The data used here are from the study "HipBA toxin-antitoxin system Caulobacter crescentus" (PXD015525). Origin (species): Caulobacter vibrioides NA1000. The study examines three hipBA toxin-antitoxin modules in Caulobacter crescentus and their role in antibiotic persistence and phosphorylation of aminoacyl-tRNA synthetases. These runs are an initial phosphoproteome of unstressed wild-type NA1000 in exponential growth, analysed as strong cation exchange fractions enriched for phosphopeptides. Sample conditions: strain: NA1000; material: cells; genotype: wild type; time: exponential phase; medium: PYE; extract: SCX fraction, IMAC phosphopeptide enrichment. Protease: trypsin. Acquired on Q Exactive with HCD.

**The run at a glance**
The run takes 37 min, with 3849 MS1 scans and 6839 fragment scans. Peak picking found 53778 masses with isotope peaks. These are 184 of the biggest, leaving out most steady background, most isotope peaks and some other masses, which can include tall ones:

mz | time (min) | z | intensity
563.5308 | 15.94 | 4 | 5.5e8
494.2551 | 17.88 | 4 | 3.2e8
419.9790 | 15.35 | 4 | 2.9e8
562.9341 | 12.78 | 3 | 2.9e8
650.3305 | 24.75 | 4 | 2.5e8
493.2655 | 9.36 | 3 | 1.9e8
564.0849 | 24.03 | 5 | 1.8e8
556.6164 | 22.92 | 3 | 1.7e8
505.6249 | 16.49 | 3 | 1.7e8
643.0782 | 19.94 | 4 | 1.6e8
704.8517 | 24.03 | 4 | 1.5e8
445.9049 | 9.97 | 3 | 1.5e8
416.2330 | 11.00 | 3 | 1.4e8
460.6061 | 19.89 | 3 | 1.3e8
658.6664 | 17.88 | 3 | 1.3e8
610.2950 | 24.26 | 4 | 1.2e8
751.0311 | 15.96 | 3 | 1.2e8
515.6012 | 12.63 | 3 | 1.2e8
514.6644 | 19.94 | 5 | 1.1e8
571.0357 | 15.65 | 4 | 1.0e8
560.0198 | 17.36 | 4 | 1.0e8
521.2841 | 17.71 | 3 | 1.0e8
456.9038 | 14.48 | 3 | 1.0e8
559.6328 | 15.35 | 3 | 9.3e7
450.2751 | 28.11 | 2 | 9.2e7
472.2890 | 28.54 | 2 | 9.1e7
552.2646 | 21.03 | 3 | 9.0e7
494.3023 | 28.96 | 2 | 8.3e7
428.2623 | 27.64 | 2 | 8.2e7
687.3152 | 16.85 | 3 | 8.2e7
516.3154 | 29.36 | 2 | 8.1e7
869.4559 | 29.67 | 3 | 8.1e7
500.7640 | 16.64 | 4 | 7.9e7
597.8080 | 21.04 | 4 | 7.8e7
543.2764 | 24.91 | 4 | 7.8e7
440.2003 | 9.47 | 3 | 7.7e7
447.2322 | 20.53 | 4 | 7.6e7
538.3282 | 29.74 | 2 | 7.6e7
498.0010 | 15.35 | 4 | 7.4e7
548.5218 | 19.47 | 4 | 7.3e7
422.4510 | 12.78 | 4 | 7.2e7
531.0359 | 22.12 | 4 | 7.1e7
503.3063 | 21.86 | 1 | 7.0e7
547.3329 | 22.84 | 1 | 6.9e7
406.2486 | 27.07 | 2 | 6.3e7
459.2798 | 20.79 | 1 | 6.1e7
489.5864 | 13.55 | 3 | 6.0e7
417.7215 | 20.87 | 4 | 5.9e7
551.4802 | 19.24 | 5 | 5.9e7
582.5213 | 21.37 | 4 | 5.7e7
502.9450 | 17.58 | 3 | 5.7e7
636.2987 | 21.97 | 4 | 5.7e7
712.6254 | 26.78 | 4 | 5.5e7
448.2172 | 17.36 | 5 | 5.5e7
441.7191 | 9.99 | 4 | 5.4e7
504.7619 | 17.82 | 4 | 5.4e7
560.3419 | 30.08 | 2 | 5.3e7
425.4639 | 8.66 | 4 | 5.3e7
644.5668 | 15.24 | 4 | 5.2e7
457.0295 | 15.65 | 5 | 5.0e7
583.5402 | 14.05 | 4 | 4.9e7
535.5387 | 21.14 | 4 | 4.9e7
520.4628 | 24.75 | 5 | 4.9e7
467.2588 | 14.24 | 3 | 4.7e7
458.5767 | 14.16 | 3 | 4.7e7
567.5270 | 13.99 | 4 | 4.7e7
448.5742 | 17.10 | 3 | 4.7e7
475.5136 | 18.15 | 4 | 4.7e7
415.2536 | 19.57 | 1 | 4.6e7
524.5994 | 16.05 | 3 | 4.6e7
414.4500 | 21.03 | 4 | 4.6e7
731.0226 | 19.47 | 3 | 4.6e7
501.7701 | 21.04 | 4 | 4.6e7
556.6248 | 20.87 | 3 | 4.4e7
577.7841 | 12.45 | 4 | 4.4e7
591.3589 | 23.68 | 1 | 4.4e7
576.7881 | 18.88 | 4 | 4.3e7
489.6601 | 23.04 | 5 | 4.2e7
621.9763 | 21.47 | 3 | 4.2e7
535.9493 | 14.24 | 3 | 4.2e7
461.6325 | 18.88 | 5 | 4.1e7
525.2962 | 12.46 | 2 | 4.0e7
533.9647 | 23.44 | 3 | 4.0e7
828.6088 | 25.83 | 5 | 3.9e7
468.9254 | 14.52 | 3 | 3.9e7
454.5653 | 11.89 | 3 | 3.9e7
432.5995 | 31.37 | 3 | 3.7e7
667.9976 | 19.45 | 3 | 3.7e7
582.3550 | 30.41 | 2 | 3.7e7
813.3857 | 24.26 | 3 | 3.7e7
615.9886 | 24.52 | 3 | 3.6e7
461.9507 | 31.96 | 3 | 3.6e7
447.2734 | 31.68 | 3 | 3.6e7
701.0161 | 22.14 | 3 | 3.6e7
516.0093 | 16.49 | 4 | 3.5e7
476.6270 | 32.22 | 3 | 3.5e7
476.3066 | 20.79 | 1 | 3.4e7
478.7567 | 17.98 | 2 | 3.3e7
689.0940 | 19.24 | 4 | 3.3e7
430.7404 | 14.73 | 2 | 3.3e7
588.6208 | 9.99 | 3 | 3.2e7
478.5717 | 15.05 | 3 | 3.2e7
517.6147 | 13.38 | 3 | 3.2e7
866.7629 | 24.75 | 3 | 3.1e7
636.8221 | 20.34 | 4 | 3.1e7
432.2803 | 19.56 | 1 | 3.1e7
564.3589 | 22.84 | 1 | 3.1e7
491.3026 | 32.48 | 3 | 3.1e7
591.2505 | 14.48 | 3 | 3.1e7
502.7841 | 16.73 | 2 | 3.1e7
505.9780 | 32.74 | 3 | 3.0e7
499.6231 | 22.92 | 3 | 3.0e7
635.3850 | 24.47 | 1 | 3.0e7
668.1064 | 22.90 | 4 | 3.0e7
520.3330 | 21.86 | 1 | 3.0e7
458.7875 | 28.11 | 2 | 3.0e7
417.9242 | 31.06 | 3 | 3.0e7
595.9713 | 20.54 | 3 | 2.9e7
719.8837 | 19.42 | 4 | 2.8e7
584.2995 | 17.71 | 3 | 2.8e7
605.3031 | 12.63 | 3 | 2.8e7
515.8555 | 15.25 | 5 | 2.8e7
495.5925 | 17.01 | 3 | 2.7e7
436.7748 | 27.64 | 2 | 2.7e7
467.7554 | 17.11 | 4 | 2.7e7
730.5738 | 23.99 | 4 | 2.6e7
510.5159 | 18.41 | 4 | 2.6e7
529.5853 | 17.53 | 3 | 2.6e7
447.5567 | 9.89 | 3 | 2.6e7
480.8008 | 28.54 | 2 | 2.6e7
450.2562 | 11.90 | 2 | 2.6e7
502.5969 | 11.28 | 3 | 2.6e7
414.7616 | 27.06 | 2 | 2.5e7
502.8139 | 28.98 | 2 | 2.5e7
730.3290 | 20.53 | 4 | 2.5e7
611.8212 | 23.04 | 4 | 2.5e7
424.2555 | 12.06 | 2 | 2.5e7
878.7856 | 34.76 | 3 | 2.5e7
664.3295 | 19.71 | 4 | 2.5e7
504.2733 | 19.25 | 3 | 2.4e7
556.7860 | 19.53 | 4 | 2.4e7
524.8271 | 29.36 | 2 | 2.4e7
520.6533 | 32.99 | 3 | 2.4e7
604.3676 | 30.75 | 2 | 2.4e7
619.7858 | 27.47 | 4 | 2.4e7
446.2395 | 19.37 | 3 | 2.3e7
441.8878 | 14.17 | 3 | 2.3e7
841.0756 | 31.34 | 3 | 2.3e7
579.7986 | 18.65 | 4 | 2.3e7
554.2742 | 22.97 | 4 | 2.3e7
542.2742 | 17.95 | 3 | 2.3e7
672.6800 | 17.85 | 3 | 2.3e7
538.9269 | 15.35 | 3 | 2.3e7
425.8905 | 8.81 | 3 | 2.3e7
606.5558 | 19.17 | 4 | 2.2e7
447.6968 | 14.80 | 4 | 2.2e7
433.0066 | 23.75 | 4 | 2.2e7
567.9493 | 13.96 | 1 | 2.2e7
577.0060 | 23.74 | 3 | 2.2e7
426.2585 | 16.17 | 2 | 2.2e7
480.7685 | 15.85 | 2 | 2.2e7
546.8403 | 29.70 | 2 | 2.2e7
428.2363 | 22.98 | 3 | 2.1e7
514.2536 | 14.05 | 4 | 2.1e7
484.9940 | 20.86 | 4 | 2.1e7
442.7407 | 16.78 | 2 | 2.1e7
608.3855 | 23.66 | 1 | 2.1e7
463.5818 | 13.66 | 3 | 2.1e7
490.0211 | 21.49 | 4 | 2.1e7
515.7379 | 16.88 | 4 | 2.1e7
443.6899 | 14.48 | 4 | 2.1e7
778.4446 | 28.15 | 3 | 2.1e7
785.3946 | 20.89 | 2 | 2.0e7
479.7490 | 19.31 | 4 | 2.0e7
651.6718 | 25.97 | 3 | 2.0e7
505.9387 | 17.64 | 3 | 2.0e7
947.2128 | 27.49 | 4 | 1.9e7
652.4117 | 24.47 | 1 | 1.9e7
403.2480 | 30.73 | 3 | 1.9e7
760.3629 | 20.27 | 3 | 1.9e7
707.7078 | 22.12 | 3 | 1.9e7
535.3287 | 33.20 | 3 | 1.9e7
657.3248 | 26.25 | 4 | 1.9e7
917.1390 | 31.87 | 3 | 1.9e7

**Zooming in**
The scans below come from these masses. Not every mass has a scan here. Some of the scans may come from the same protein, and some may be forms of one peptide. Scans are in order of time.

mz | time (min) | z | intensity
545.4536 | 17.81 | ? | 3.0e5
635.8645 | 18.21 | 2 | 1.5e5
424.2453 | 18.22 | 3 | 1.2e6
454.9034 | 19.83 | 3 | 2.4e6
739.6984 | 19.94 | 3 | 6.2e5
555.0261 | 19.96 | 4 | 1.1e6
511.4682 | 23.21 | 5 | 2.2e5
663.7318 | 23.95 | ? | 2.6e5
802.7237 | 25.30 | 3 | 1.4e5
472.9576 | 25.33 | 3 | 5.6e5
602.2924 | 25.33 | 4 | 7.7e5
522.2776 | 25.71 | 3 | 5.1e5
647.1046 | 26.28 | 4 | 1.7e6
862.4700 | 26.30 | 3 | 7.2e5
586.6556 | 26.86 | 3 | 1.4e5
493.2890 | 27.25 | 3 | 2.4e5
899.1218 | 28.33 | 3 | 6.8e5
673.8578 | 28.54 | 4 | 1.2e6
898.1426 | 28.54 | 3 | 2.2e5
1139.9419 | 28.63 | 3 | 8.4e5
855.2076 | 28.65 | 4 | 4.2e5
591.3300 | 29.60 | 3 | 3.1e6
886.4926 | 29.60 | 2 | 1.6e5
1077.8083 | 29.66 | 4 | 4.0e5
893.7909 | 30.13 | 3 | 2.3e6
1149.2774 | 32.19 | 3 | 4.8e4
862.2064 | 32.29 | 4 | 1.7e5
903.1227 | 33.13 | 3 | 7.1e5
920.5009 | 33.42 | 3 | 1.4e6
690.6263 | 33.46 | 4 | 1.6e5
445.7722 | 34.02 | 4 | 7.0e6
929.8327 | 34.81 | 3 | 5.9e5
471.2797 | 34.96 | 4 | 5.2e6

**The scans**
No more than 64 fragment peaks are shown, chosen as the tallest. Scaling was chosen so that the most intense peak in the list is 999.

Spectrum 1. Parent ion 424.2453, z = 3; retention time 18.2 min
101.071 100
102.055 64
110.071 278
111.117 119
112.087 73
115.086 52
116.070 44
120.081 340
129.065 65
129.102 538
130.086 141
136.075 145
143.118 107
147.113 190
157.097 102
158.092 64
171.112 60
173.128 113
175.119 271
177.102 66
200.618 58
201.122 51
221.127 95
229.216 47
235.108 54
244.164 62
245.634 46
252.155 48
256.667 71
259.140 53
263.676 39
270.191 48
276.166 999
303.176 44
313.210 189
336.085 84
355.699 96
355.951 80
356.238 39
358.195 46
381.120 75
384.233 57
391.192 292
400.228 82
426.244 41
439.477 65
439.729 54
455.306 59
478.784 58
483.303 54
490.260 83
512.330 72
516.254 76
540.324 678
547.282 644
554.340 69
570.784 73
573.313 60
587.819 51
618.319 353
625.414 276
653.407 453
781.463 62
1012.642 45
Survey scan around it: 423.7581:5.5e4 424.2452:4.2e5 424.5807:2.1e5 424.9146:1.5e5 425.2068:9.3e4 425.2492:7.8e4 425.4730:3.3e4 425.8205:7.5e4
Matches: {"ARGVVGLAGVDTR": "very high, 99%"}
Protein: Carbamoyl phosphate synthase small chain (carA, Q9A4J7)
Assigned peaks:
101.071: int(AG-28)
112.087: imm(R-17)
129.065: int(AG)
129.102: int(GV-28)
143.118: int(GL-28)
157.097: int(GV)
158.092: y1-17
171.112: int(GL)
175.119: y1
245.634: y4^2
259.140: y2-17
276.166: y2
356.238: a4
384.233: b4
391.192: y3
455.306: a5
483.303: b5
490.260: y4
512.330: a6
540.324: b6
547.282: y5
618.319: y6
625.414: a7
653.407: b7
781.463: b9

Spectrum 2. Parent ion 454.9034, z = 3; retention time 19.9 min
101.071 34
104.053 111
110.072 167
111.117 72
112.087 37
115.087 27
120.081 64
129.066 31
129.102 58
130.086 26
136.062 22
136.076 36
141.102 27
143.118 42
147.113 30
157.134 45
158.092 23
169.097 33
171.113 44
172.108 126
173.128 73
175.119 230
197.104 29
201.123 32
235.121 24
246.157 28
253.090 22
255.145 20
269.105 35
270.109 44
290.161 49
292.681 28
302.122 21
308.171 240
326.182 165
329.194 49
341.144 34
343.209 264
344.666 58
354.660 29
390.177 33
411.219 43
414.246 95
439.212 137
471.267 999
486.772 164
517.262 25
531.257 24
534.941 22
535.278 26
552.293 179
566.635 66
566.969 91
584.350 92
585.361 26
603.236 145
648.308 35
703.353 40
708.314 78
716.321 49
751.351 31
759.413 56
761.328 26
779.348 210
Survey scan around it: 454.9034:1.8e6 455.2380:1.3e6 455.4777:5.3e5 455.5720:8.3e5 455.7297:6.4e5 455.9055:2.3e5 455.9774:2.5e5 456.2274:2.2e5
Matches: {"GIHMPGDALGAPAR": "very high, 99%"}
Protein: Nucleoside phosphorylase (CCNA_02349, A0A0H3C8U9)
Assigned peaks:
101.071: int(GA-28)
104.053: imm(M)
110.072: imm(H)
112.087: imm(R-17)
129.066: int(GA)
141.102: int(AP-28)
143.118: a2
158.092: y1-17
169.097: int(AP)
171.113: b2
172.108: y3^2
175.119: y1
246.157: y2
269.105: int(HM)
270.109: int(PGD)
290.161: b3-18
292.681: y6^2
308.171: b3
326.182: y3-17
341.144: int(PGDA)
343.209: y3
354.660: b7^2
390.177: b8^2
411.219: a4
414.246: y4
439.212: b4
471.267: y5
584.350: y6
708.314: b7
751.351: a8
779.348: b8
Further peaks fit a co-eluting peptide: SERDDLMGRPYGLGPR [z=4] - y3 329.194, b5 603.236, b6 716.321, y7 759.413

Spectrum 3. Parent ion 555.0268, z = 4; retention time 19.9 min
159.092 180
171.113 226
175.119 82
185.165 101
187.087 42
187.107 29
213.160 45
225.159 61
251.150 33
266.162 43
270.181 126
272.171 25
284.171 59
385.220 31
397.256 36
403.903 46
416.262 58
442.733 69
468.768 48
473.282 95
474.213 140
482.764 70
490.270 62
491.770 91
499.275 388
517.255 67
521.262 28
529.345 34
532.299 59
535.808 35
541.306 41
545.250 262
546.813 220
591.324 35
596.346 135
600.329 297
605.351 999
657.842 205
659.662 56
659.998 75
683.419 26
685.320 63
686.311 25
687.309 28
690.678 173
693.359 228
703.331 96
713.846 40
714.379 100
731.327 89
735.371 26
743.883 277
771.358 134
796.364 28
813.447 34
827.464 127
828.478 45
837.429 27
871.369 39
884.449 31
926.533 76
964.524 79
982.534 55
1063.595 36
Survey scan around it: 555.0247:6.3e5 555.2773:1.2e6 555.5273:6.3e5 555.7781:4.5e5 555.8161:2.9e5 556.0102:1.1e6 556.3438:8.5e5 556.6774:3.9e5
Matches: {"RMGEAWTADEREQQLIQR": "very high, 99%"}
Protein: Oxygen-dependent coproporphyrinogen-III oxidase (hemF, B8GZX1)
Assigned peaks:
159.092: imm(W)
175.119: y1
416.262: y3
474.213: b4
517.255: a5
529.345: y4
535.808: y8^2
545.250: b5
591.324: y9-18^2
600.329: y9^2
657.842: y10^2
693.359: y11^2
703.331: a6
731.327: b6
735.371: y12-17^2
743.883: y12^2

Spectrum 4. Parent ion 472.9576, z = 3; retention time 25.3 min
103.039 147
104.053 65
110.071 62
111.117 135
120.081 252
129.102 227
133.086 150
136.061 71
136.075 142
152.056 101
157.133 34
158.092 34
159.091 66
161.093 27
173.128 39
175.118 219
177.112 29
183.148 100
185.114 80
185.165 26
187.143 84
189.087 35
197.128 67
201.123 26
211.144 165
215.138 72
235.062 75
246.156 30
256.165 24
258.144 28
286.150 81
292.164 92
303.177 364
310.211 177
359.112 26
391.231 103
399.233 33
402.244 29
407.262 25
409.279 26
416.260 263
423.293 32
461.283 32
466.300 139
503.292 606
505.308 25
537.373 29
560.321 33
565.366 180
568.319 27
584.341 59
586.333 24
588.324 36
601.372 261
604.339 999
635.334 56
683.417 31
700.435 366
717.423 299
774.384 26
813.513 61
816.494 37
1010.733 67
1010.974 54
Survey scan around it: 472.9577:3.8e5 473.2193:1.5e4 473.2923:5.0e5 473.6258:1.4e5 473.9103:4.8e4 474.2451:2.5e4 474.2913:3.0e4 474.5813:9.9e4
Matches: {"YKVPLVITSLGAR": "very high, 98%"}
Protein: Nitropropane dioxygenase/trans-enoyl-CoA reductase family protein (CCNA_02457, A0A0H3CC55)
Assigned peaks:
136.075: imm(Y)
158.092: y1-17
161.093: int(TS-28)
173.128: int(SL-28)
175.118: y1
183.148: int(PL-28)
187.143: int(IT-28)
189.087: int(TS)
197.128: int(VP)
201.123: int(SL)
211.144: int(PL)
215.138: int(IT)
246.156: y2
258.144: int(SLG)
286.150: y3-17
292.164: b2
303.177: y3
310.211: int(VPL)
391.231: b3
399.233: y4-17
407.262: b7^2
409.279: int(VPLV)
416.260: y4
423.293: int(PLVI)
503.292: y5
505.308: y10-17^2
584.341: b5-17
586.333: y6-18
601.372: b5
604.339: y6
683.417: b6-17
700.435: b6
717.423: y7
813.513: b7
816.494: y8

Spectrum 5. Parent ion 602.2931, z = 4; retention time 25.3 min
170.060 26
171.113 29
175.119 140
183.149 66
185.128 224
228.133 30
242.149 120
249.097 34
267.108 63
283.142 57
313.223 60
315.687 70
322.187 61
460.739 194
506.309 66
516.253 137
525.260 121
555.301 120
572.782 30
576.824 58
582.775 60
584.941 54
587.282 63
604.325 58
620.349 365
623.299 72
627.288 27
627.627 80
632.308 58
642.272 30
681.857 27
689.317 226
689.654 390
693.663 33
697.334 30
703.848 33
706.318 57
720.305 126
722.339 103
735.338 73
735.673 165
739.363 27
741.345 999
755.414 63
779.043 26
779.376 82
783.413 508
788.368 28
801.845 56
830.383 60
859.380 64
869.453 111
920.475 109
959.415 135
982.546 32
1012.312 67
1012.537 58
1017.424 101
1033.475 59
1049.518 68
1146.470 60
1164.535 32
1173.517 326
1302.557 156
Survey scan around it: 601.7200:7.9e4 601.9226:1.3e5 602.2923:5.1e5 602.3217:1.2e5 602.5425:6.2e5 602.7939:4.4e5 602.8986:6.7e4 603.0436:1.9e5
Matches: {"AIGVWSRDEEVDEHYNAIFR": "very high, 99%"}
Protein: Phosphate-specific transport system accessory protein PhoU homolog (phoU, B8GYG5)
Assigned peaks:
171.113: int(IG)
175.119: y1
185.128: b2
242.149: b3
249.097: int(EH-18)
267.108: int(EH)
322.187: y2
460.739: y7^2
506.309: y4
516.253: y8-18^2
525.260: y8^2
582.775: y9^2
620.349: y5
623.299: y10-18^2
627.288: y15^3
632.308: y10^2
689.317: y16^3
689.654: y16^3 M+1
722.339: y17^3
741.345: y18^3
779.043: y19^3
783.413: y6
920.475: y7
1033.475: y16^2
1049.518: y8
1164.535: y9

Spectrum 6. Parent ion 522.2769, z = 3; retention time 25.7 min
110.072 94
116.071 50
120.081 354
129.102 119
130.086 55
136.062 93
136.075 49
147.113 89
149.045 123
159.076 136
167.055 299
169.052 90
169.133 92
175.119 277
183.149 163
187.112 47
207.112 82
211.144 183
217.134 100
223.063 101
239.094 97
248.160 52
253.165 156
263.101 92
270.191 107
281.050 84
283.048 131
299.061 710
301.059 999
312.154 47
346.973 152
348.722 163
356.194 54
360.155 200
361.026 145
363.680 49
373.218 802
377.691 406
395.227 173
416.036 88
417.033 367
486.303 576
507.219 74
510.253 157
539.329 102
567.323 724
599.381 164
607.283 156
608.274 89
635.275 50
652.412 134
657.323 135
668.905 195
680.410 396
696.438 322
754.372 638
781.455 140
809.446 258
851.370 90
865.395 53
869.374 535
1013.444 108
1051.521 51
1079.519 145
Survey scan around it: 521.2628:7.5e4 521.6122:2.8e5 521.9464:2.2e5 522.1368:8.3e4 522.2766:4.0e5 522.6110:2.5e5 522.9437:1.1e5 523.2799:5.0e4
Matches: {"SFRSEFDPLLPTR": "very high, 99%"}
Protein: LPS-assembly protein LptD (lptD, A0A0H3CA88)
Assigned peaks:
120.081: imm(F)
175.119: y1
187.112: y3^2
207.112: a2
348.722: y6^2
356.194: y3-17
360.155: int(FDP)
373.218: y3
486.303: y4
599.381: y5
607.283: b5
696.438: y6
851.370: b7-18
869.374: b7
1051.521: a9
1079.519: b9

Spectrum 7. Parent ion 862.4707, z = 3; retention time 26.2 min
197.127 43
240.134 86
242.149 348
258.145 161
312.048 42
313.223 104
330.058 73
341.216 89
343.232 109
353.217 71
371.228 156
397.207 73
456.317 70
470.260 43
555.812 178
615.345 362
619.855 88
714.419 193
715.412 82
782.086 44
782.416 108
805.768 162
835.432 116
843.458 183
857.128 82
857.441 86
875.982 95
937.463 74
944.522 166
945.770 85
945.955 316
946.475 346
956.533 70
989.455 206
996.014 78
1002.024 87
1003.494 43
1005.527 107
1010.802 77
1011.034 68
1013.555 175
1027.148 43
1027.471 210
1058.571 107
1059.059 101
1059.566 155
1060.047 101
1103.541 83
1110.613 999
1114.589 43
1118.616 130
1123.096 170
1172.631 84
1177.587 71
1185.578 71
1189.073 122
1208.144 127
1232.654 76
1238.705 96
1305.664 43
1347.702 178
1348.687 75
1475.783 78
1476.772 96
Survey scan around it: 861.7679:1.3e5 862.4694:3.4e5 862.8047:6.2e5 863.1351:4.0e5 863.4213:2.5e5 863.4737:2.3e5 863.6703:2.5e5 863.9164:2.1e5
Matches: {"AVAVELDHGLLNDKPGLEVPTLER": "very high, 99%"}
Protein: 6-carboxy-5,6,7,8-tetrahydropterin synthase (CCNA_03260, A0A0H3CB73)
Assigned peaks:
197.127: int(VP)
242.149: b3
313.223: a4
341.216: b4
397.207: int(PGLE)
470.260: b5
555.812: y10^2
615.345: y5
619.855: y11^2
714.419: y6
782.086: y21^3
782.416: y14-17^2
805.768: y22^3
835.432: b8
843.458: y7
875.982: y16^2
944.522: y17^2
956.533: y8
1002.024: y18^2
1005.527: b10
1013.555: y9
1058.571: y19^2
1110.613: y10
1114.589: y20-17^2
1118.616: b11
1123.096: y20^2
1172.631: y21^2
1208.144: y22^2
1232.654: b12
1238.705: y11
1347.702: b13
1475.783: b14

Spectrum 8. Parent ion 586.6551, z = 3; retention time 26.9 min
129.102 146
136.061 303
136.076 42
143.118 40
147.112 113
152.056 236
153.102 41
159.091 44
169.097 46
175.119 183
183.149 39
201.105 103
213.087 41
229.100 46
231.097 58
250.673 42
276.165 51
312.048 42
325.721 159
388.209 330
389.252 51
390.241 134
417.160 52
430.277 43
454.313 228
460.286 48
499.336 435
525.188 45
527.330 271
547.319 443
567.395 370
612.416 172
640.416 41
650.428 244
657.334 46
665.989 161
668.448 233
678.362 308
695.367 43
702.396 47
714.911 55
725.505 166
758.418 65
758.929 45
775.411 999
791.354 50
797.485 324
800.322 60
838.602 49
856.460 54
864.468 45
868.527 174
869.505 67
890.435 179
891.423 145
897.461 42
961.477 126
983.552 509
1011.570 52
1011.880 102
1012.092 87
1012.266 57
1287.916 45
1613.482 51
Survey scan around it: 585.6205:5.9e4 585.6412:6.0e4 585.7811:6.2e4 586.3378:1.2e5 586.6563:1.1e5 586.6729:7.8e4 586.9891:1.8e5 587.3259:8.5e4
Matches: {"RALILTEADPMSALTR": "very high, 99%"}
Protein: Phosphate-specific transport system accessory protein PhoU homolog (phoU, B8GYG5)
Assigned peaks:
175.119: y1
201.105: int(PM-28)
213.087: int(DP)
229.100: int(PM)
231.097: int(TE)
276.165: y2
325.721: b6-18^2
388.209: y7^2
389.252: y3
390.241: b7-18^2
417.160: int(TEAD)
454.313: b4
460.286: y4
547.319: y5
567.395: b5
650.428: b6-18
668.448: b6
678.362: y6
775.411: y7
797.485: b7
868.527: b8
890.435: y8
961.477: y9
983.552: b9

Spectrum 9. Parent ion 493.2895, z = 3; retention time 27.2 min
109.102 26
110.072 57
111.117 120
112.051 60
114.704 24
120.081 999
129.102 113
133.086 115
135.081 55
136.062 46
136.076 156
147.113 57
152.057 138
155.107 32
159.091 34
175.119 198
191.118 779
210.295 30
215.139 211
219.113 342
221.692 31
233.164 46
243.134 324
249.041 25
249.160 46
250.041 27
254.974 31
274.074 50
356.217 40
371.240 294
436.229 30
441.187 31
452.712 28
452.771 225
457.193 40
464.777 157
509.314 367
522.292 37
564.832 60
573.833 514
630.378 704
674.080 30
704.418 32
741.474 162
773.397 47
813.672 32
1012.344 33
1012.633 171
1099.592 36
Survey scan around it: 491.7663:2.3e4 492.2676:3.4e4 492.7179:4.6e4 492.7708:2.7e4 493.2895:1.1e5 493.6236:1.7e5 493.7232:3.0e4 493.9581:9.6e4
Matches: {"AFLEIYPTLVRR": "very high, 99%"}
Protein: Oxygen-dependent coproporphyrinogen-III oxidase (hemF, B8GZX1)
Assigned peaks:
120.081: imm(F)
136.076: imm(Y)
175.119: y1
191.118: a2
215.139: int(TL)
219.113: b2
243.134: int(LE)
356.217: int(LEI)
371.240: y6^2
452.771: y7^2
509.314: y8^2
564.832: y9-18^2
573.833: y9^2
630.378: y10^2
741.474: y6

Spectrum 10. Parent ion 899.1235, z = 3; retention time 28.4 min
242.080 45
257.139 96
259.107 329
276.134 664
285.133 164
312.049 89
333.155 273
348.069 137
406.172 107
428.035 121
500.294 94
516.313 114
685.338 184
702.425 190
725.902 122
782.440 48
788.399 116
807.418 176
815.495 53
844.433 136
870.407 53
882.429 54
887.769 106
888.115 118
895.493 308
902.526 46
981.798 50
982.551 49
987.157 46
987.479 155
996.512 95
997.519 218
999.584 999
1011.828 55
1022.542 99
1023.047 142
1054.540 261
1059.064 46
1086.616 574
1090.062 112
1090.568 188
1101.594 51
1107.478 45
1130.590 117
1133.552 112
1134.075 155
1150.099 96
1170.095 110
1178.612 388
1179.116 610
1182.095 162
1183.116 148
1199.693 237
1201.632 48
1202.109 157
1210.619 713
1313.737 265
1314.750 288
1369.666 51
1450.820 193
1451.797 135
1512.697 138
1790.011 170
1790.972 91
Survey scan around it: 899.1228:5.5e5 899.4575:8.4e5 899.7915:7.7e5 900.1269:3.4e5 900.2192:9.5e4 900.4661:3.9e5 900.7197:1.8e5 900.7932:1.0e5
Matches: {"FQGPSANGM(+15.99)PELHNLSPSISVLLDR": "very high, 99%"}
Protein: Phosphogluconate dehydratase (edd, A0A0H3CB86)
Assigned peaks:
259.107: b2-17
276.134: b2
333.155: b3
500.294: y9^2
516.313: y4
725.902: y13^2
782.440: y14^2
788.399: y22^3
815.495: y7
895.493: y16^2
902.526: y8
982.551: y9-17
997.519: y18^2
999.584: y9
1022.542: y19-64^2
1023.047: y19-64^2 M+1
1054.540: y19^2
1086.616: y10
1090.062: y20^2
1090.568: y20^2 M+1
1150.099: y22-64^2
1178.612: y23-64^2
1179.116: y23-64^2 M+1
1182.095: y22^2
1199.693: y11
1202.109: y23-17^2
1210.619: y23^2
1313.737: y12
1314.750: y12 M+1

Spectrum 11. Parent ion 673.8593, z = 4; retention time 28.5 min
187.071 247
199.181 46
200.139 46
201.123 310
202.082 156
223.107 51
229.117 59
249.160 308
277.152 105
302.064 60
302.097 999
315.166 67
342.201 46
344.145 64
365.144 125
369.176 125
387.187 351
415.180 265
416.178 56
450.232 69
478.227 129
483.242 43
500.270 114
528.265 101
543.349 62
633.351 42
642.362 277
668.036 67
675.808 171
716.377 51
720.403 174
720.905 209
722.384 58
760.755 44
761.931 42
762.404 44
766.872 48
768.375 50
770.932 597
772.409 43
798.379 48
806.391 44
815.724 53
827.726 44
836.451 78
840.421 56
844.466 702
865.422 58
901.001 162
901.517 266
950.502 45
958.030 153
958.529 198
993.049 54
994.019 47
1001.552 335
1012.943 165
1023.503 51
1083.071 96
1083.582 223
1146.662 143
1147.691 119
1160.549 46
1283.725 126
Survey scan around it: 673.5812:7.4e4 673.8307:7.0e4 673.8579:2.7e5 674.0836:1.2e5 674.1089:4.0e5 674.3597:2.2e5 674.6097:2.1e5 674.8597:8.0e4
Matches: {"ADDILYSNLFTGVHGNYLRPSVIK": "very high, 99%"}
Protein: Nitropropane dioxygenase/trans-enoyl-CoA reductase family protein (CCNA_02457, A0A0H3CC55)
Assigned peaks:
187.071: b2
201.123: int(DI-28)
202.082: int(SN)
229.117: int(DI)
249.160: int(LY-28)
277.152: int(LY)
302.097: b3
315.166: int(SNL)
342.201: int(DIL)
344.145: int(DDI)
365.144: int(YSN)
387.187: a4
415.180: b4
478.227: int(LYSN)
500.270: a5
528.265: b5
543.349: y5
633.351: y11-18^2
642.362: y11^2
668.036: y18^3
720.403: y13^2
720.905: y13^2 M+1
722.384: y19^3
761.931: y14-18^2
770.932: y14^2
844.466: y15^2
901.001: y16^2
958.030: y17^2
958.529: y17^2 M+1
1001.552: y18^2
1083.071: y19^2
1083.582: y19^2 M+1
1146.662: y10
1283.725: y11

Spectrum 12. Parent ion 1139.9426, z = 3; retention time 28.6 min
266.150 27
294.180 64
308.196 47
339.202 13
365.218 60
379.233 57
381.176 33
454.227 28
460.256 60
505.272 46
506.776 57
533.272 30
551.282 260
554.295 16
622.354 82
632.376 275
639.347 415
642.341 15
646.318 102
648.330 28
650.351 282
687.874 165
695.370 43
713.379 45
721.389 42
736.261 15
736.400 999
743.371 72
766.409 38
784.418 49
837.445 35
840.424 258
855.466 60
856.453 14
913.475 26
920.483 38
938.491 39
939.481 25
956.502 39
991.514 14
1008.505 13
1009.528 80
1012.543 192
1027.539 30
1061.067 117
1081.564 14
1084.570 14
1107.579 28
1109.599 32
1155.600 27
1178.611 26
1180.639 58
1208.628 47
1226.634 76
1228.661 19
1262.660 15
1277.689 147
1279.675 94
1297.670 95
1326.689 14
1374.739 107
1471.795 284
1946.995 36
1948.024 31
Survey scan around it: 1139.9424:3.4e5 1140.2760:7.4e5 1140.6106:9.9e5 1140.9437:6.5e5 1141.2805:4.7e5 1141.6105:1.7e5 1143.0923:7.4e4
Matches: {"TLADLQAAATAQAAPPLAGDVPPPPAPPADPAVAFK": "high, 90%"}
Protein: Cell division coordinator CpoB (ybgF, A0A0H3CBB8)
Assigned peaks:
266.150: int(APP)
294.180: y2
308.196: int(PPL)
339.202: int(PLAG)
365.218: y3
379.233: int(APPL)
381.176: int(PPAD)
454.227: int(PLAGD)
460.256: int(PPPPA)
506.776: y10^2
551.282: int(PPLAGD)
632.376: y6
639.347: y13^2
642.341: b6
687.874: y14^2
695.370: b7-18
713.379: b7
736.400: y15^2
766.409: b8-18
784.418: b8
837.445: b9-18
938.491: b10-18
939.481: b10-17
956.502: b10
1009.528: b11-18
1012.543: y10
1027.539: b11
1061.067: y22^2
1155.600: b12
1180.639: y12
1208.628: b13-18
1226.634: b13
1277.689: y13
1297.670: b14
1374.739: y14
1471.795: y15

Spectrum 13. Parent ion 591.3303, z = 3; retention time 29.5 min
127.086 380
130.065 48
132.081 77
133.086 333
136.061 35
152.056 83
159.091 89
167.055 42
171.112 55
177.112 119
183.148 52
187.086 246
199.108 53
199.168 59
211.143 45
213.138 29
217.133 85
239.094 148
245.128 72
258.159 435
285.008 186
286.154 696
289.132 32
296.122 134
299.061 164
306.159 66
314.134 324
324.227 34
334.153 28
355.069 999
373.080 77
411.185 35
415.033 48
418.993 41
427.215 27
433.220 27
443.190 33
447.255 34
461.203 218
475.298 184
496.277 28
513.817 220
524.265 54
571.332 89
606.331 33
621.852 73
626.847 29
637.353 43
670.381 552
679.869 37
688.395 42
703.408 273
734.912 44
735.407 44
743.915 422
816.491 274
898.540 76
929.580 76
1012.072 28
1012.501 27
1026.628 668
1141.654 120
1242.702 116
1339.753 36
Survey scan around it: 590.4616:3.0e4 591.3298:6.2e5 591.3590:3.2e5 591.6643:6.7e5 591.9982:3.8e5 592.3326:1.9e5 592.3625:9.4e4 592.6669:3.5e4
Matches: {"VWFPTDPILLDTARK": "very high, 99%"}
Protein: Nucleoside phosphorylase (CCNA_02349, A0A0H3C8U9)
Assigned peaks:
159.091: imm(W)
171.112: int(PT-28)
183.148: int(PI-28)
199.108: int(PT)
211.143: int(PI)
217.133: int(FP-28)
245.128: int(FP)
258.159: a2
286.154: b2
296.122: int(PTD-18)
306.159: int(WF-28)
314.134: int(PTD)
324.227: int(PIL)
334.153: int(WF)
411.185: int(PTDP)
427.215: int(TDPI)
433.220: b3
447.255: y12^3
461.203: int(FPTD)
475.298: y4
496.277: y13^3
513.817: y9^2
571.332: y10^2
621.852: y11^2
637.353: int(PTDPIL)
670.381: y12^2
703.408: y6
734.912: y13-18^2
735.407: y13-17^2
743.915: y13^2
816.491: y7
929.580: y8
1026.628: y9
1141.654: y10
1242.702: y11
1339.753: y12

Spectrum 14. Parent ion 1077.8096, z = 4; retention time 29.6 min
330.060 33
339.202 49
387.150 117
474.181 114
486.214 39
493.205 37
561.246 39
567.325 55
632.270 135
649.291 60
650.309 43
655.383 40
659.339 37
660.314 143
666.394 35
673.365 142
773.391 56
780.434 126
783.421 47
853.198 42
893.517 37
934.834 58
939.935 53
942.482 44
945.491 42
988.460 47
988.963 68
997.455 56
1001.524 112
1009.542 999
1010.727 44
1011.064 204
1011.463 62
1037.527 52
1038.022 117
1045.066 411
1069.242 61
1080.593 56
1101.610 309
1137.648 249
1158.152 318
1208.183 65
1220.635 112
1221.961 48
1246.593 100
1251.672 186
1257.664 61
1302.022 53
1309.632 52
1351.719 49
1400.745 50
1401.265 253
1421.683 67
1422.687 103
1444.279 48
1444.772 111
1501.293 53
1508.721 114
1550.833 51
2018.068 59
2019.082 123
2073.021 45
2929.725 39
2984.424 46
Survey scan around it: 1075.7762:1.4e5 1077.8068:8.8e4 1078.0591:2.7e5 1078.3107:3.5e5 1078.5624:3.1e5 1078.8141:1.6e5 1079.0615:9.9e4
Matches: {"GVSYNQPYYHVISPSSDVILAPQINSQVNPFLNVTYRK": "high, 90%"}
Protein: LPS-assembly protein LptD (lptD, A0A0H3CA88)
Assigned peaks:
339.202: int(PQI)
387.150: int(PSSD)
493.205: int(SYNQ)
561.246: int(PYYH)
567.325: y4
632.270: b6-17
649.291: b6
660.314: int(PYYHV)
666.394: y5
673.365: y17^3
773.391: int(PYYHVI)
780.434: y6
783.421: y13^2
893.517: y7
988.460: b18-18^2
988.963: b18-17^2
997.455: b18^2
1009.542: y17^2
1045.066: y18^2
1101.610: y19^2
1137.648: y9
1158.152: y20^2
1220.635: y32^3
1251.672: y10
1400.745: y25^2
1421.683: b12
1422.687: b12 M+1
1444.279: y26^2
1444.772: y26^2 M+1
1508.721: b13
2018.068: y17
2019.082: y17 M+1
2073.021: b37-17^2

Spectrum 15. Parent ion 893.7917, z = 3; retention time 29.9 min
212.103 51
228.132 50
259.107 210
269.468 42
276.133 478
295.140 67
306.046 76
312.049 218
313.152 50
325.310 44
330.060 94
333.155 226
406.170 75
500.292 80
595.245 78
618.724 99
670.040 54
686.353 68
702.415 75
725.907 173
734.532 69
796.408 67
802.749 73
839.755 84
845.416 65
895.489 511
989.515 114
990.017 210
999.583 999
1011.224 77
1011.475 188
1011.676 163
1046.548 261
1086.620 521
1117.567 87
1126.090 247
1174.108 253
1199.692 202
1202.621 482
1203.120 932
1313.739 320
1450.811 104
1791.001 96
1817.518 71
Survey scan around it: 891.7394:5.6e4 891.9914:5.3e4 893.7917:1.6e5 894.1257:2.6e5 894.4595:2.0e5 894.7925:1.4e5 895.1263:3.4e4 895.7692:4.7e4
Against scan 10, the neutral mass is about 16.00 Da lighter. The peaks in common include scan 10's b3, y9, y9^2, y10, y11, y12, y13^2 and y16^2. Moved by the same mass, divided by the ion's charge: scan 10's y18^2 to 989.515, y19^2 to 1046.548, y22^2 to 1174.108, y23^2 to 1202.621.
Matches: {"FQGPSANGMPELHNLSPSISVLLDR": "high, 90%"}
Protein: Phosphogluconate dehydratase (edd, A0A0H3CB86)
Assigned peaks:
228.132: int(NL)
259.107: b2-17
276.133: b2
313.152: int(GPSA)
333.155: b3
500.292: y9^2
702.415: y6
725.907: y13^2
895.489: y16^2
989.515: y18^2
990.017: y18^2 M+1
999.583: y9
1046.548: y19^2
1086.620: y10
1174.108: y22^2
1199.692: y11
1202.621: y23^2
1203.120: y23^2 M+1
1313.739: y12
1450.811: y13

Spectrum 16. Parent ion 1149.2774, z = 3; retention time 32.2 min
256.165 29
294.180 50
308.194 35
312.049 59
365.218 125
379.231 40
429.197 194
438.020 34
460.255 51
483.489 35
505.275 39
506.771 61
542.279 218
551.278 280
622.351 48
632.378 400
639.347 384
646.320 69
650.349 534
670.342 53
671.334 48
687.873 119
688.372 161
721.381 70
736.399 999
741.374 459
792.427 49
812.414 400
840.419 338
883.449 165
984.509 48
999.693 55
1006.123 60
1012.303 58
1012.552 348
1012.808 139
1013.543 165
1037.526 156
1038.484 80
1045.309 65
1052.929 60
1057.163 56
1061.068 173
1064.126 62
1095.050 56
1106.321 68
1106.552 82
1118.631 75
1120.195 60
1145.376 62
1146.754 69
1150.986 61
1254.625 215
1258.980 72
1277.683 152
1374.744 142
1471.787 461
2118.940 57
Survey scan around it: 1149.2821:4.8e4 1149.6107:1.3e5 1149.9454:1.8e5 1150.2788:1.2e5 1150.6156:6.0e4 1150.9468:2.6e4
Matches: {"(+27.99)-TLADLQAAATAQAAPPLAGDVPPPPAPPADPAVAFK": "low, 40%"}
Protein: Cell division coordinator CpoB (ybgF, A0A0H3CBB8), if the peptide is right
Assigned peaks:
294.180: y2
308.194: int(PPL)
365.218: y3
379.231: int(APPL)
429.197: b4
460.255: int(PPPPA)
506.771: y10^2
542.279: b5
551.278: int(PPLAGD)
632.378: y6
639.347: y13^2
670.342: b6
687.873: y14^2
688.372: y14^2 M+1
736.399: y15^2
741.374: b7
812.414: b8
883.449: b9
984.509: b10
1012.552: y10
1037.526: b11-18
1061.068: y22^2
1254.625: b13
1277.683: y13
1374.744: y14
1471.787: y15

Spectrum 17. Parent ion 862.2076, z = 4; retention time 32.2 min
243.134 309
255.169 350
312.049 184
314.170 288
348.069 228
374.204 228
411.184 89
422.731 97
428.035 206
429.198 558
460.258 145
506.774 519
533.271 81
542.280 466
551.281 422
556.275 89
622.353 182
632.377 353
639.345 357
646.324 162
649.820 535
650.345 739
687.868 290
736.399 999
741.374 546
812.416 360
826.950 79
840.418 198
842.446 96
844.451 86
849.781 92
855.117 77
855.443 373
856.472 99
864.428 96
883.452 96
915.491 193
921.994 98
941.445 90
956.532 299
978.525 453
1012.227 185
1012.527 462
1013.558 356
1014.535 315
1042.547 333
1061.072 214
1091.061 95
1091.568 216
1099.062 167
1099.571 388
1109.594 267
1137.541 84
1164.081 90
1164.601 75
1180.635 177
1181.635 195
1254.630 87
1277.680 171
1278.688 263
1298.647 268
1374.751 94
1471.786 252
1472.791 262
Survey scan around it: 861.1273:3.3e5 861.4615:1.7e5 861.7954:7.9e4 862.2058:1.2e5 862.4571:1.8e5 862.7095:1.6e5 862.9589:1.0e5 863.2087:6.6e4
Matches: {"(+27.99)-TLADLQAAATAQAAPPLAGDVPPPPAPPADPAVAFK": "low, 40%"}
Protein: Cell division coordinator CpoB (ybgF, A0A0H3CBB8), if the peptide is right
Assigned peaks:
243.134: b2
314.170: b3
374.204: y7^2
411.184: b4-18
429.198: b4
460.258: int(PPPPA)
506.774: y10^2
542.280: b5
551.281: int(PPLAGD)
632.377: y6
639.345: y13^2
687.868: y14^2
736.399: y15^2
741.374: b7
812.416: b8
883.452: b9
915.491: y9
1061.072: y22^2
1180.635: y12
1181.635: y12 M+1
1254.630: b13
1277.680: y13
1278.688: y13 M+1
1374.751: y14
1471.786: y15
1472.791: y15 M+1

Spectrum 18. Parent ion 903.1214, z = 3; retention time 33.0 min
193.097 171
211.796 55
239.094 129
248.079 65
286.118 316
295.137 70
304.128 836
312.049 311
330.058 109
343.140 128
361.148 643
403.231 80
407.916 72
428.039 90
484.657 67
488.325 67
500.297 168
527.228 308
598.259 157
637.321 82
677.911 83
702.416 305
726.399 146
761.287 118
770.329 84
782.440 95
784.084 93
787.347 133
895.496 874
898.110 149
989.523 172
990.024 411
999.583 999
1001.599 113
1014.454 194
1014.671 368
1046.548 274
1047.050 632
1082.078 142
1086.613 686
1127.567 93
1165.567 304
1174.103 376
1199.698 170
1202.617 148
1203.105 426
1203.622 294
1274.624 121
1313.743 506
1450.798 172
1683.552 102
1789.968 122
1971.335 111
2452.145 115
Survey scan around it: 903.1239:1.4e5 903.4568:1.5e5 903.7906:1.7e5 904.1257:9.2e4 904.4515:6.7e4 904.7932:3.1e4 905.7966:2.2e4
Relative to scan 15, the neutral mass is about 27.99 Da heavier. Shared peaks include that scan's y11, y12, y13, y16^2, y18^2, y19^2, y22^2 and y23^2. Moved by the same mass: that scan's b2 to 304.128, b3 to 361.148.
Matches: {"(+27.99)-FQGPSANGMPELHNLSPSISVLLDR": "moderate, 70%"}
Protein: Phosphogluconate dehydratase (edd, A0A0H3CB86), if the peptide is right
Assigned peaks:
286.118: b2-18
304.128: b2
343.140: b3-18
361.148: b3
403.231: y3
500.297: y9^2
527.228: b5-18
598.259: b6-18
702.416: y6
782.440: y14^2
787.347: b8
895.496: y16^2
989.523: y18^2
999.583: y9
1046.548: y19^2
1047.050: y19^2 M+1
1082.078: y20^2
1086.613: y10
1174.103: y22^2
1199.698: y11
1202.617: y23^2
1313.743: y12
1450.798: y13
1789.968: y16

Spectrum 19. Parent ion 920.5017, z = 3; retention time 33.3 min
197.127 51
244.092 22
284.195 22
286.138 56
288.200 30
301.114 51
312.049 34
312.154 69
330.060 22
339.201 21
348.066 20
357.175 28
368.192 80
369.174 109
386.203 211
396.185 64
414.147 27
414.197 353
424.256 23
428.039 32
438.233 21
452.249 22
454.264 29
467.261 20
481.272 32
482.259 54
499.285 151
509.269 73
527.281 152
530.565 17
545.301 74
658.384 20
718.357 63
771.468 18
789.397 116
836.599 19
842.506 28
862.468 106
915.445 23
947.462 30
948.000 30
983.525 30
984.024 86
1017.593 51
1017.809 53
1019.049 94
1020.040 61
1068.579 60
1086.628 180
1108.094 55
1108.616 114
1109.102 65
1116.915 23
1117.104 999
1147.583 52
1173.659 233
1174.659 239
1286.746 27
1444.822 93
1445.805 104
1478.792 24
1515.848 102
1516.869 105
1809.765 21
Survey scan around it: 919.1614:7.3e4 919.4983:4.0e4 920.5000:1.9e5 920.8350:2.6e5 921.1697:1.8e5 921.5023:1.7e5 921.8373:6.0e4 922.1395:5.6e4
Matches: {"GADGLIPVAAGAGGHAGTLSPFALIQEIR": "very high, 99%"}
Protein: Nitropropane dioxygenase/trans-enoyl-CoA reductase family protein (CCNA_02457, A0A0H3CC55)
Assigned peaks:
197.127: int(PV)
244.092: b3
284.195: int(GLI)
286.138: int(DGL)
288.200: y2
301.114: b4
339.201: int(PVAA)
357.175: int(ADGL)
386.203: a5
396.185: b5-18
414.197: b5
467.261: int(PVAAGA)
499.285: a6
509.269: b6-18
527.281: b6
545.301: y4
658.384: y5
771.468: y6
842.506: y7
948.000: y19^2
983.525: y20^2
1019.049: y21^2
1068.579: y22^2
1086.628: y9
1108.094: b25^2
1117.104: y23^2
1173.659: y10
1174.659: y10 M+1
1286.746: y11
1444.822: y13
1515.848: y14

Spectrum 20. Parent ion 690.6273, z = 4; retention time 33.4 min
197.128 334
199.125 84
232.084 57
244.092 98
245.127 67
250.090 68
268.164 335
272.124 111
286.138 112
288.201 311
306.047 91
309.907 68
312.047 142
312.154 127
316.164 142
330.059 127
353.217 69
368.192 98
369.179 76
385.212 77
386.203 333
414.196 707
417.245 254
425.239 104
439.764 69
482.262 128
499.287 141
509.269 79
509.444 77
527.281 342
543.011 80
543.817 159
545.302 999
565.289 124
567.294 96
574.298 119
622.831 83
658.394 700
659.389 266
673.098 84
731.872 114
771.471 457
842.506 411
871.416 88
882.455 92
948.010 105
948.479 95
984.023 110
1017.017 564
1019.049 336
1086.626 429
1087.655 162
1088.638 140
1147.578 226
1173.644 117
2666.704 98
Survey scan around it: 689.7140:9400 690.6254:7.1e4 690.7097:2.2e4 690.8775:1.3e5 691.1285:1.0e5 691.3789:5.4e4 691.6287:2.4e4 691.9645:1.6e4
Same neutral mass as scan 19, at another charge and at about the same time. Shared peaks include scan 19's y4, y5, y6, y7, y9, y10, y19^2 and y21^2.
Matches: {"GADGLIPVAAGAGGHAGTLSPFALIQEIR": "very high, 99%"}
Protein: Nitropropane dioxygenase/trans-enoyl-CoA reductase family protein (CCNA_02457, A0A0H3CC55)
Assigned peaks:
197.128: int(PV)
244.092: b3
245.127: int(PF)
268.164: int(PVA)
286.138: int(DGL)
288.201: y2
316.164: int(PFA)
386.203: a5
414.196: b5
417.245: y3
499.287: a6
509.269: b6-18
527.281: b6
543.817: y9^2
545.302: y4
622.831: b15^2
658.394: y5
771.471: y6
842.506: y7
948.010: y19^2
1019.049: y21^2
1086.626: y9
1173.644: y10

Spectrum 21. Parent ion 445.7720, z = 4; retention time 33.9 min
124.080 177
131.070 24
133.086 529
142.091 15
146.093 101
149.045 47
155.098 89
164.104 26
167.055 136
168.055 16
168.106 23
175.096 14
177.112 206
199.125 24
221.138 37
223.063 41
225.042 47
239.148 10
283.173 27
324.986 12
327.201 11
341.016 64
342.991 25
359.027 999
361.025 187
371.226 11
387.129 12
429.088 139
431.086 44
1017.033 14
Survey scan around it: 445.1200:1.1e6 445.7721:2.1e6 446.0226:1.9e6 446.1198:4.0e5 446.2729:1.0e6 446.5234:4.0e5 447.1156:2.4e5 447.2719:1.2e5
Matches: unknown

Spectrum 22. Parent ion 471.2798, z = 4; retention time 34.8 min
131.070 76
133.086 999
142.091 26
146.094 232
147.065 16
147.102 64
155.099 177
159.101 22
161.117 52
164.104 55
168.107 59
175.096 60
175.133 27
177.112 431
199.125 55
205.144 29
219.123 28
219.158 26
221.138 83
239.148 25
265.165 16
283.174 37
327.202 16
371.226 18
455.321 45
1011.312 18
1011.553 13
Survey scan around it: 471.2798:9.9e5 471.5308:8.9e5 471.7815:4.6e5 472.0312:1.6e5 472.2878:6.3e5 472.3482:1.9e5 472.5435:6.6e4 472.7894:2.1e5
Matches: unidentified

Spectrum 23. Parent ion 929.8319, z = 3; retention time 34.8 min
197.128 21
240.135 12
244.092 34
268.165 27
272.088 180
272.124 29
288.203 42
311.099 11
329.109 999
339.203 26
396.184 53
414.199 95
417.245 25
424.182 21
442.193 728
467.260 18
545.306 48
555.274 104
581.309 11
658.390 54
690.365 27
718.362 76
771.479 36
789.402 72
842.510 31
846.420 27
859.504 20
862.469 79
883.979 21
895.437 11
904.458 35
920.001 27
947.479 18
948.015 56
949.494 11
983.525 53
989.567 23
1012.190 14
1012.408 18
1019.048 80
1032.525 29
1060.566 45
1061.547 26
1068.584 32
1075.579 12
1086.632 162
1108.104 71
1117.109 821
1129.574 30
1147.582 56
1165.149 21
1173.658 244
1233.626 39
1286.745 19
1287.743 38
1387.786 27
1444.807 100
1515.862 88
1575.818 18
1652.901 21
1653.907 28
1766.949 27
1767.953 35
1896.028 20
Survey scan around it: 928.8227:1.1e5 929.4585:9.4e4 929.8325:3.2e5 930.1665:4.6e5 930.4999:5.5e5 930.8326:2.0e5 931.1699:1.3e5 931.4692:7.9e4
Compared with scan 19, this peptide measures about 27.99 Da heavier. Recurring here: scan 19's y11, y13, y14, y19^2, y20^2, y21^2, y22^2 and y23^2. Shifted by that mass: scan 19's b3 to 272.088, b4 to 329.109, b5 to 442.193, b6 to 555.274.
Matches: {"(+27.99)-GADGLIPVAAGAGGHAGTLSPFALIQEIR": "high, 90%"}
Protein: Nitropropane dioxygenase/trans-enoyl-CoA reductase family protein (CCNA_02457, A0A0H3CC55)
Assigned peaks:
197.128: int(PV)
244.092: a3
268.165: int(PVA)
272.088: b3
288.203: y2
311.099: b4-18
329.109: b4
339.203: int(PVAA)
414.199: a5
417.245: y3
424.182: b5-18
442.193: b5
467.260: int(PVAAGA)
545.306: y4
555.274: b6
658.390: y5
771.479: y6
842.510: y7
883.979: y17^2
948.015: y19^2
983.525: y20^2
989.567: y8
1019.048: y21^2
1068.584: y22^2
1086.632: y9
1108.104: y23-18^2
1117.109: y23^2
1165.149: y24-17^2
1173.658: y10
1286.745: y11
1387.786: y12
1444.807: y13
1515.862: y14
1652.901: y15
1653.907: y15 M+1
1766.949: y17
1767.953: y17 M+1

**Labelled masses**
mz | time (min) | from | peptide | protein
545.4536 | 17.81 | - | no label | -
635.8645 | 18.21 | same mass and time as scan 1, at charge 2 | ARGVVGLAGVDTR | carA
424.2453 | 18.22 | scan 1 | ARGVVGLAGVDTR | carA
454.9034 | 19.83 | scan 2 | GIHMPGDALGAPAR | Nucleoside phosphorylase (A0A0H3C8U9)
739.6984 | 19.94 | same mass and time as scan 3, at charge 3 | RMGEAWTADEREQQLIQR | hemF
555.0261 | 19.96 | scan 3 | RMGEAWTADEREQQLIQR | hemF
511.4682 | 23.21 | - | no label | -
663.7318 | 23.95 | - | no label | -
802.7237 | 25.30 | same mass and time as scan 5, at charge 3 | AIGVWSRDEEVDEHYNAIFR | phoU
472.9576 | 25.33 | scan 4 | YKVPLVITSLGAR | Nitropropane dioxygenase/trans-enoyl-CoA reductase family protein (A0A0H3CC55)
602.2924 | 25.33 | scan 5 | AIGVWSRDEEVDEHYNAIFR | phoU
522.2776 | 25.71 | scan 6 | SFRSEFDPLLPTR | lptD
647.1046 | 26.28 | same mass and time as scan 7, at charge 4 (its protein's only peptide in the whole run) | AVAVELDHGLLNDKPGLEVPTLER | 6-carboxy-5,6,7,8-tetrahydropterin synthase (A0A0H3CB73) (rests on one peptide)
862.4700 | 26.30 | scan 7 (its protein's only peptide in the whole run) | AVAVELDHGLLNDKPGLEVPTLER | 6-carboxy-5,6,7,8-tetrahydropterin synthase (A0A0H3CB73) (rests on one peptide)
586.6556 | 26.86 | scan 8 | RALILTEADPMSALTR | phoU
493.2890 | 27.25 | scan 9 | AFLEIYPTLVRR | hemF
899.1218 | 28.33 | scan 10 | FQGPSANGM(+15.99)PELHNLSPSISVLLDR | edd
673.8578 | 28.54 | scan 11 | ADDILYSNLFTGVHGNYLRPSVIK | Nitropropane dioxygenase/trans-enoyl-CoA reductase family protein (A0A0H3CC55)
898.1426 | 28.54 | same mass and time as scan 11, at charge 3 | ADDILYSNLFTGVHGNYLRPSVIK | Nitropropane dioxygenase/trans-enoyl-CoA reductase family protein (A0A0H3CC55)
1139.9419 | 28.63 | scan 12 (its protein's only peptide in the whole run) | TLADLQAAATAQAAPPLAGDVPPPPAPPADPAVAFK | ybgF (rests on one peptide)
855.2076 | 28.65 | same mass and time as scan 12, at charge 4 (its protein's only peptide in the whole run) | TLADLQAAATAQAAPPLAGDVPPPPAPPADPAVAFK | ybgF (rests on one peptide)
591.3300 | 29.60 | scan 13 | VWFPTDPILLDTARK | Nucleoside phosphorylase (A0A0H3C8U9)
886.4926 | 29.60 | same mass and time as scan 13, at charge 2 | VWFPTDPILLDTARK | Nucleoside phosphorylase (A0A0H3C8U9)
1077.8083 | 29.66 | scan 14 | GVSYNQPYYHVISPSSDVILAPQINSQVNPFLNVTYRK | lptD
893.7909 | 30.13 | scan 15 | FQGPSANGMPELHNLSPSISVLLDR | edd
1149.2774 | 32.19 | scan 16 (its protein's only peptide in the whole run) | (+27.99)-TLADLQAAATAQAAPPLAGDVPPPPAPPADPAVAFK (only a guess) | ybgF, if the peptide is right (rests on one peptide)
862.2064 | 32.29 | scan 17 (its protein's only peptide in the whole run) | (+27.99)-TLADLQAAATAQAAPPLAGDVPPPPAPPADPAVAFK (only a guess) | ybgF, if the peptide is right (rests on one peptide)
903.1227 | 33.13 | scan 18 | (+27.99)-FQGPSANGMPELHNLSPSISVLLDR (uncertain) | edd, if the peptide is right
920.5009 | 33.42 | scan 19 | GADGLIPVAAGAGGHAGTLSPFALIQEIR | Nitropropane dioxygenase/trans-enoyl-CoA reductase family protein (A0A0H3CC55)
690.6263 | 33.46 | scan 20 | GADGLIPVAAGAGGHAGTLSPFALIQEIR | Nitropropane dioxygenase/trans-enoyl-CoA reductase family protein (A0A0H3CC55)
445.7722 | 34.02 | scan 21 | no label | -
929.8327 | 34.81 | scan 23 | (+27.99)-GADGLIPVAAGAGGHAGTLSPFALIQEIR | Nitropropane dioxygenase/trans-enoyl-CoA reductase family protein (A0A0H3CC55)
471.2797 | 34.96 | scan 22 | no label | -

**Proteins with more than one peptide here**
- Scans 2 and 13: 2 peptides of Nucleoside phosphorylase (CCNA_02349, A0A0H3C8U9). These scans cover residues 158-186 of its 299 residues.
- Scans 3 and 9: 2 peptides of Oxygen-dependent coproporphyrinogen-III oxidase (hemF, B8GZX1). These scans cover residues 223-252 of its 290 residues.
- Scans 4, 11, 19, 20 and 23: 3 peptides of Nitropropane dioxygenase/trans-enoyl-CoA reductase family protein (CCNA_02457, A0A0H3CC55). These scans cover residues 101-113, 144-172 and 229-252 of its 335 residues.
- Scans 5 and 8: 2 peptides of Phosphate-specific transport system accessory protein PhoU homolog (phoU, B8GYG5). These scans cover residues 107-122 and 150-169 of its 230 residues.
- Scans 6 and 14: 2 peptides of LPS-assembly protein LptD (lptD, A0A0H3CA88). These scans cover residues 254-291 and 640-652 of its 809 residues.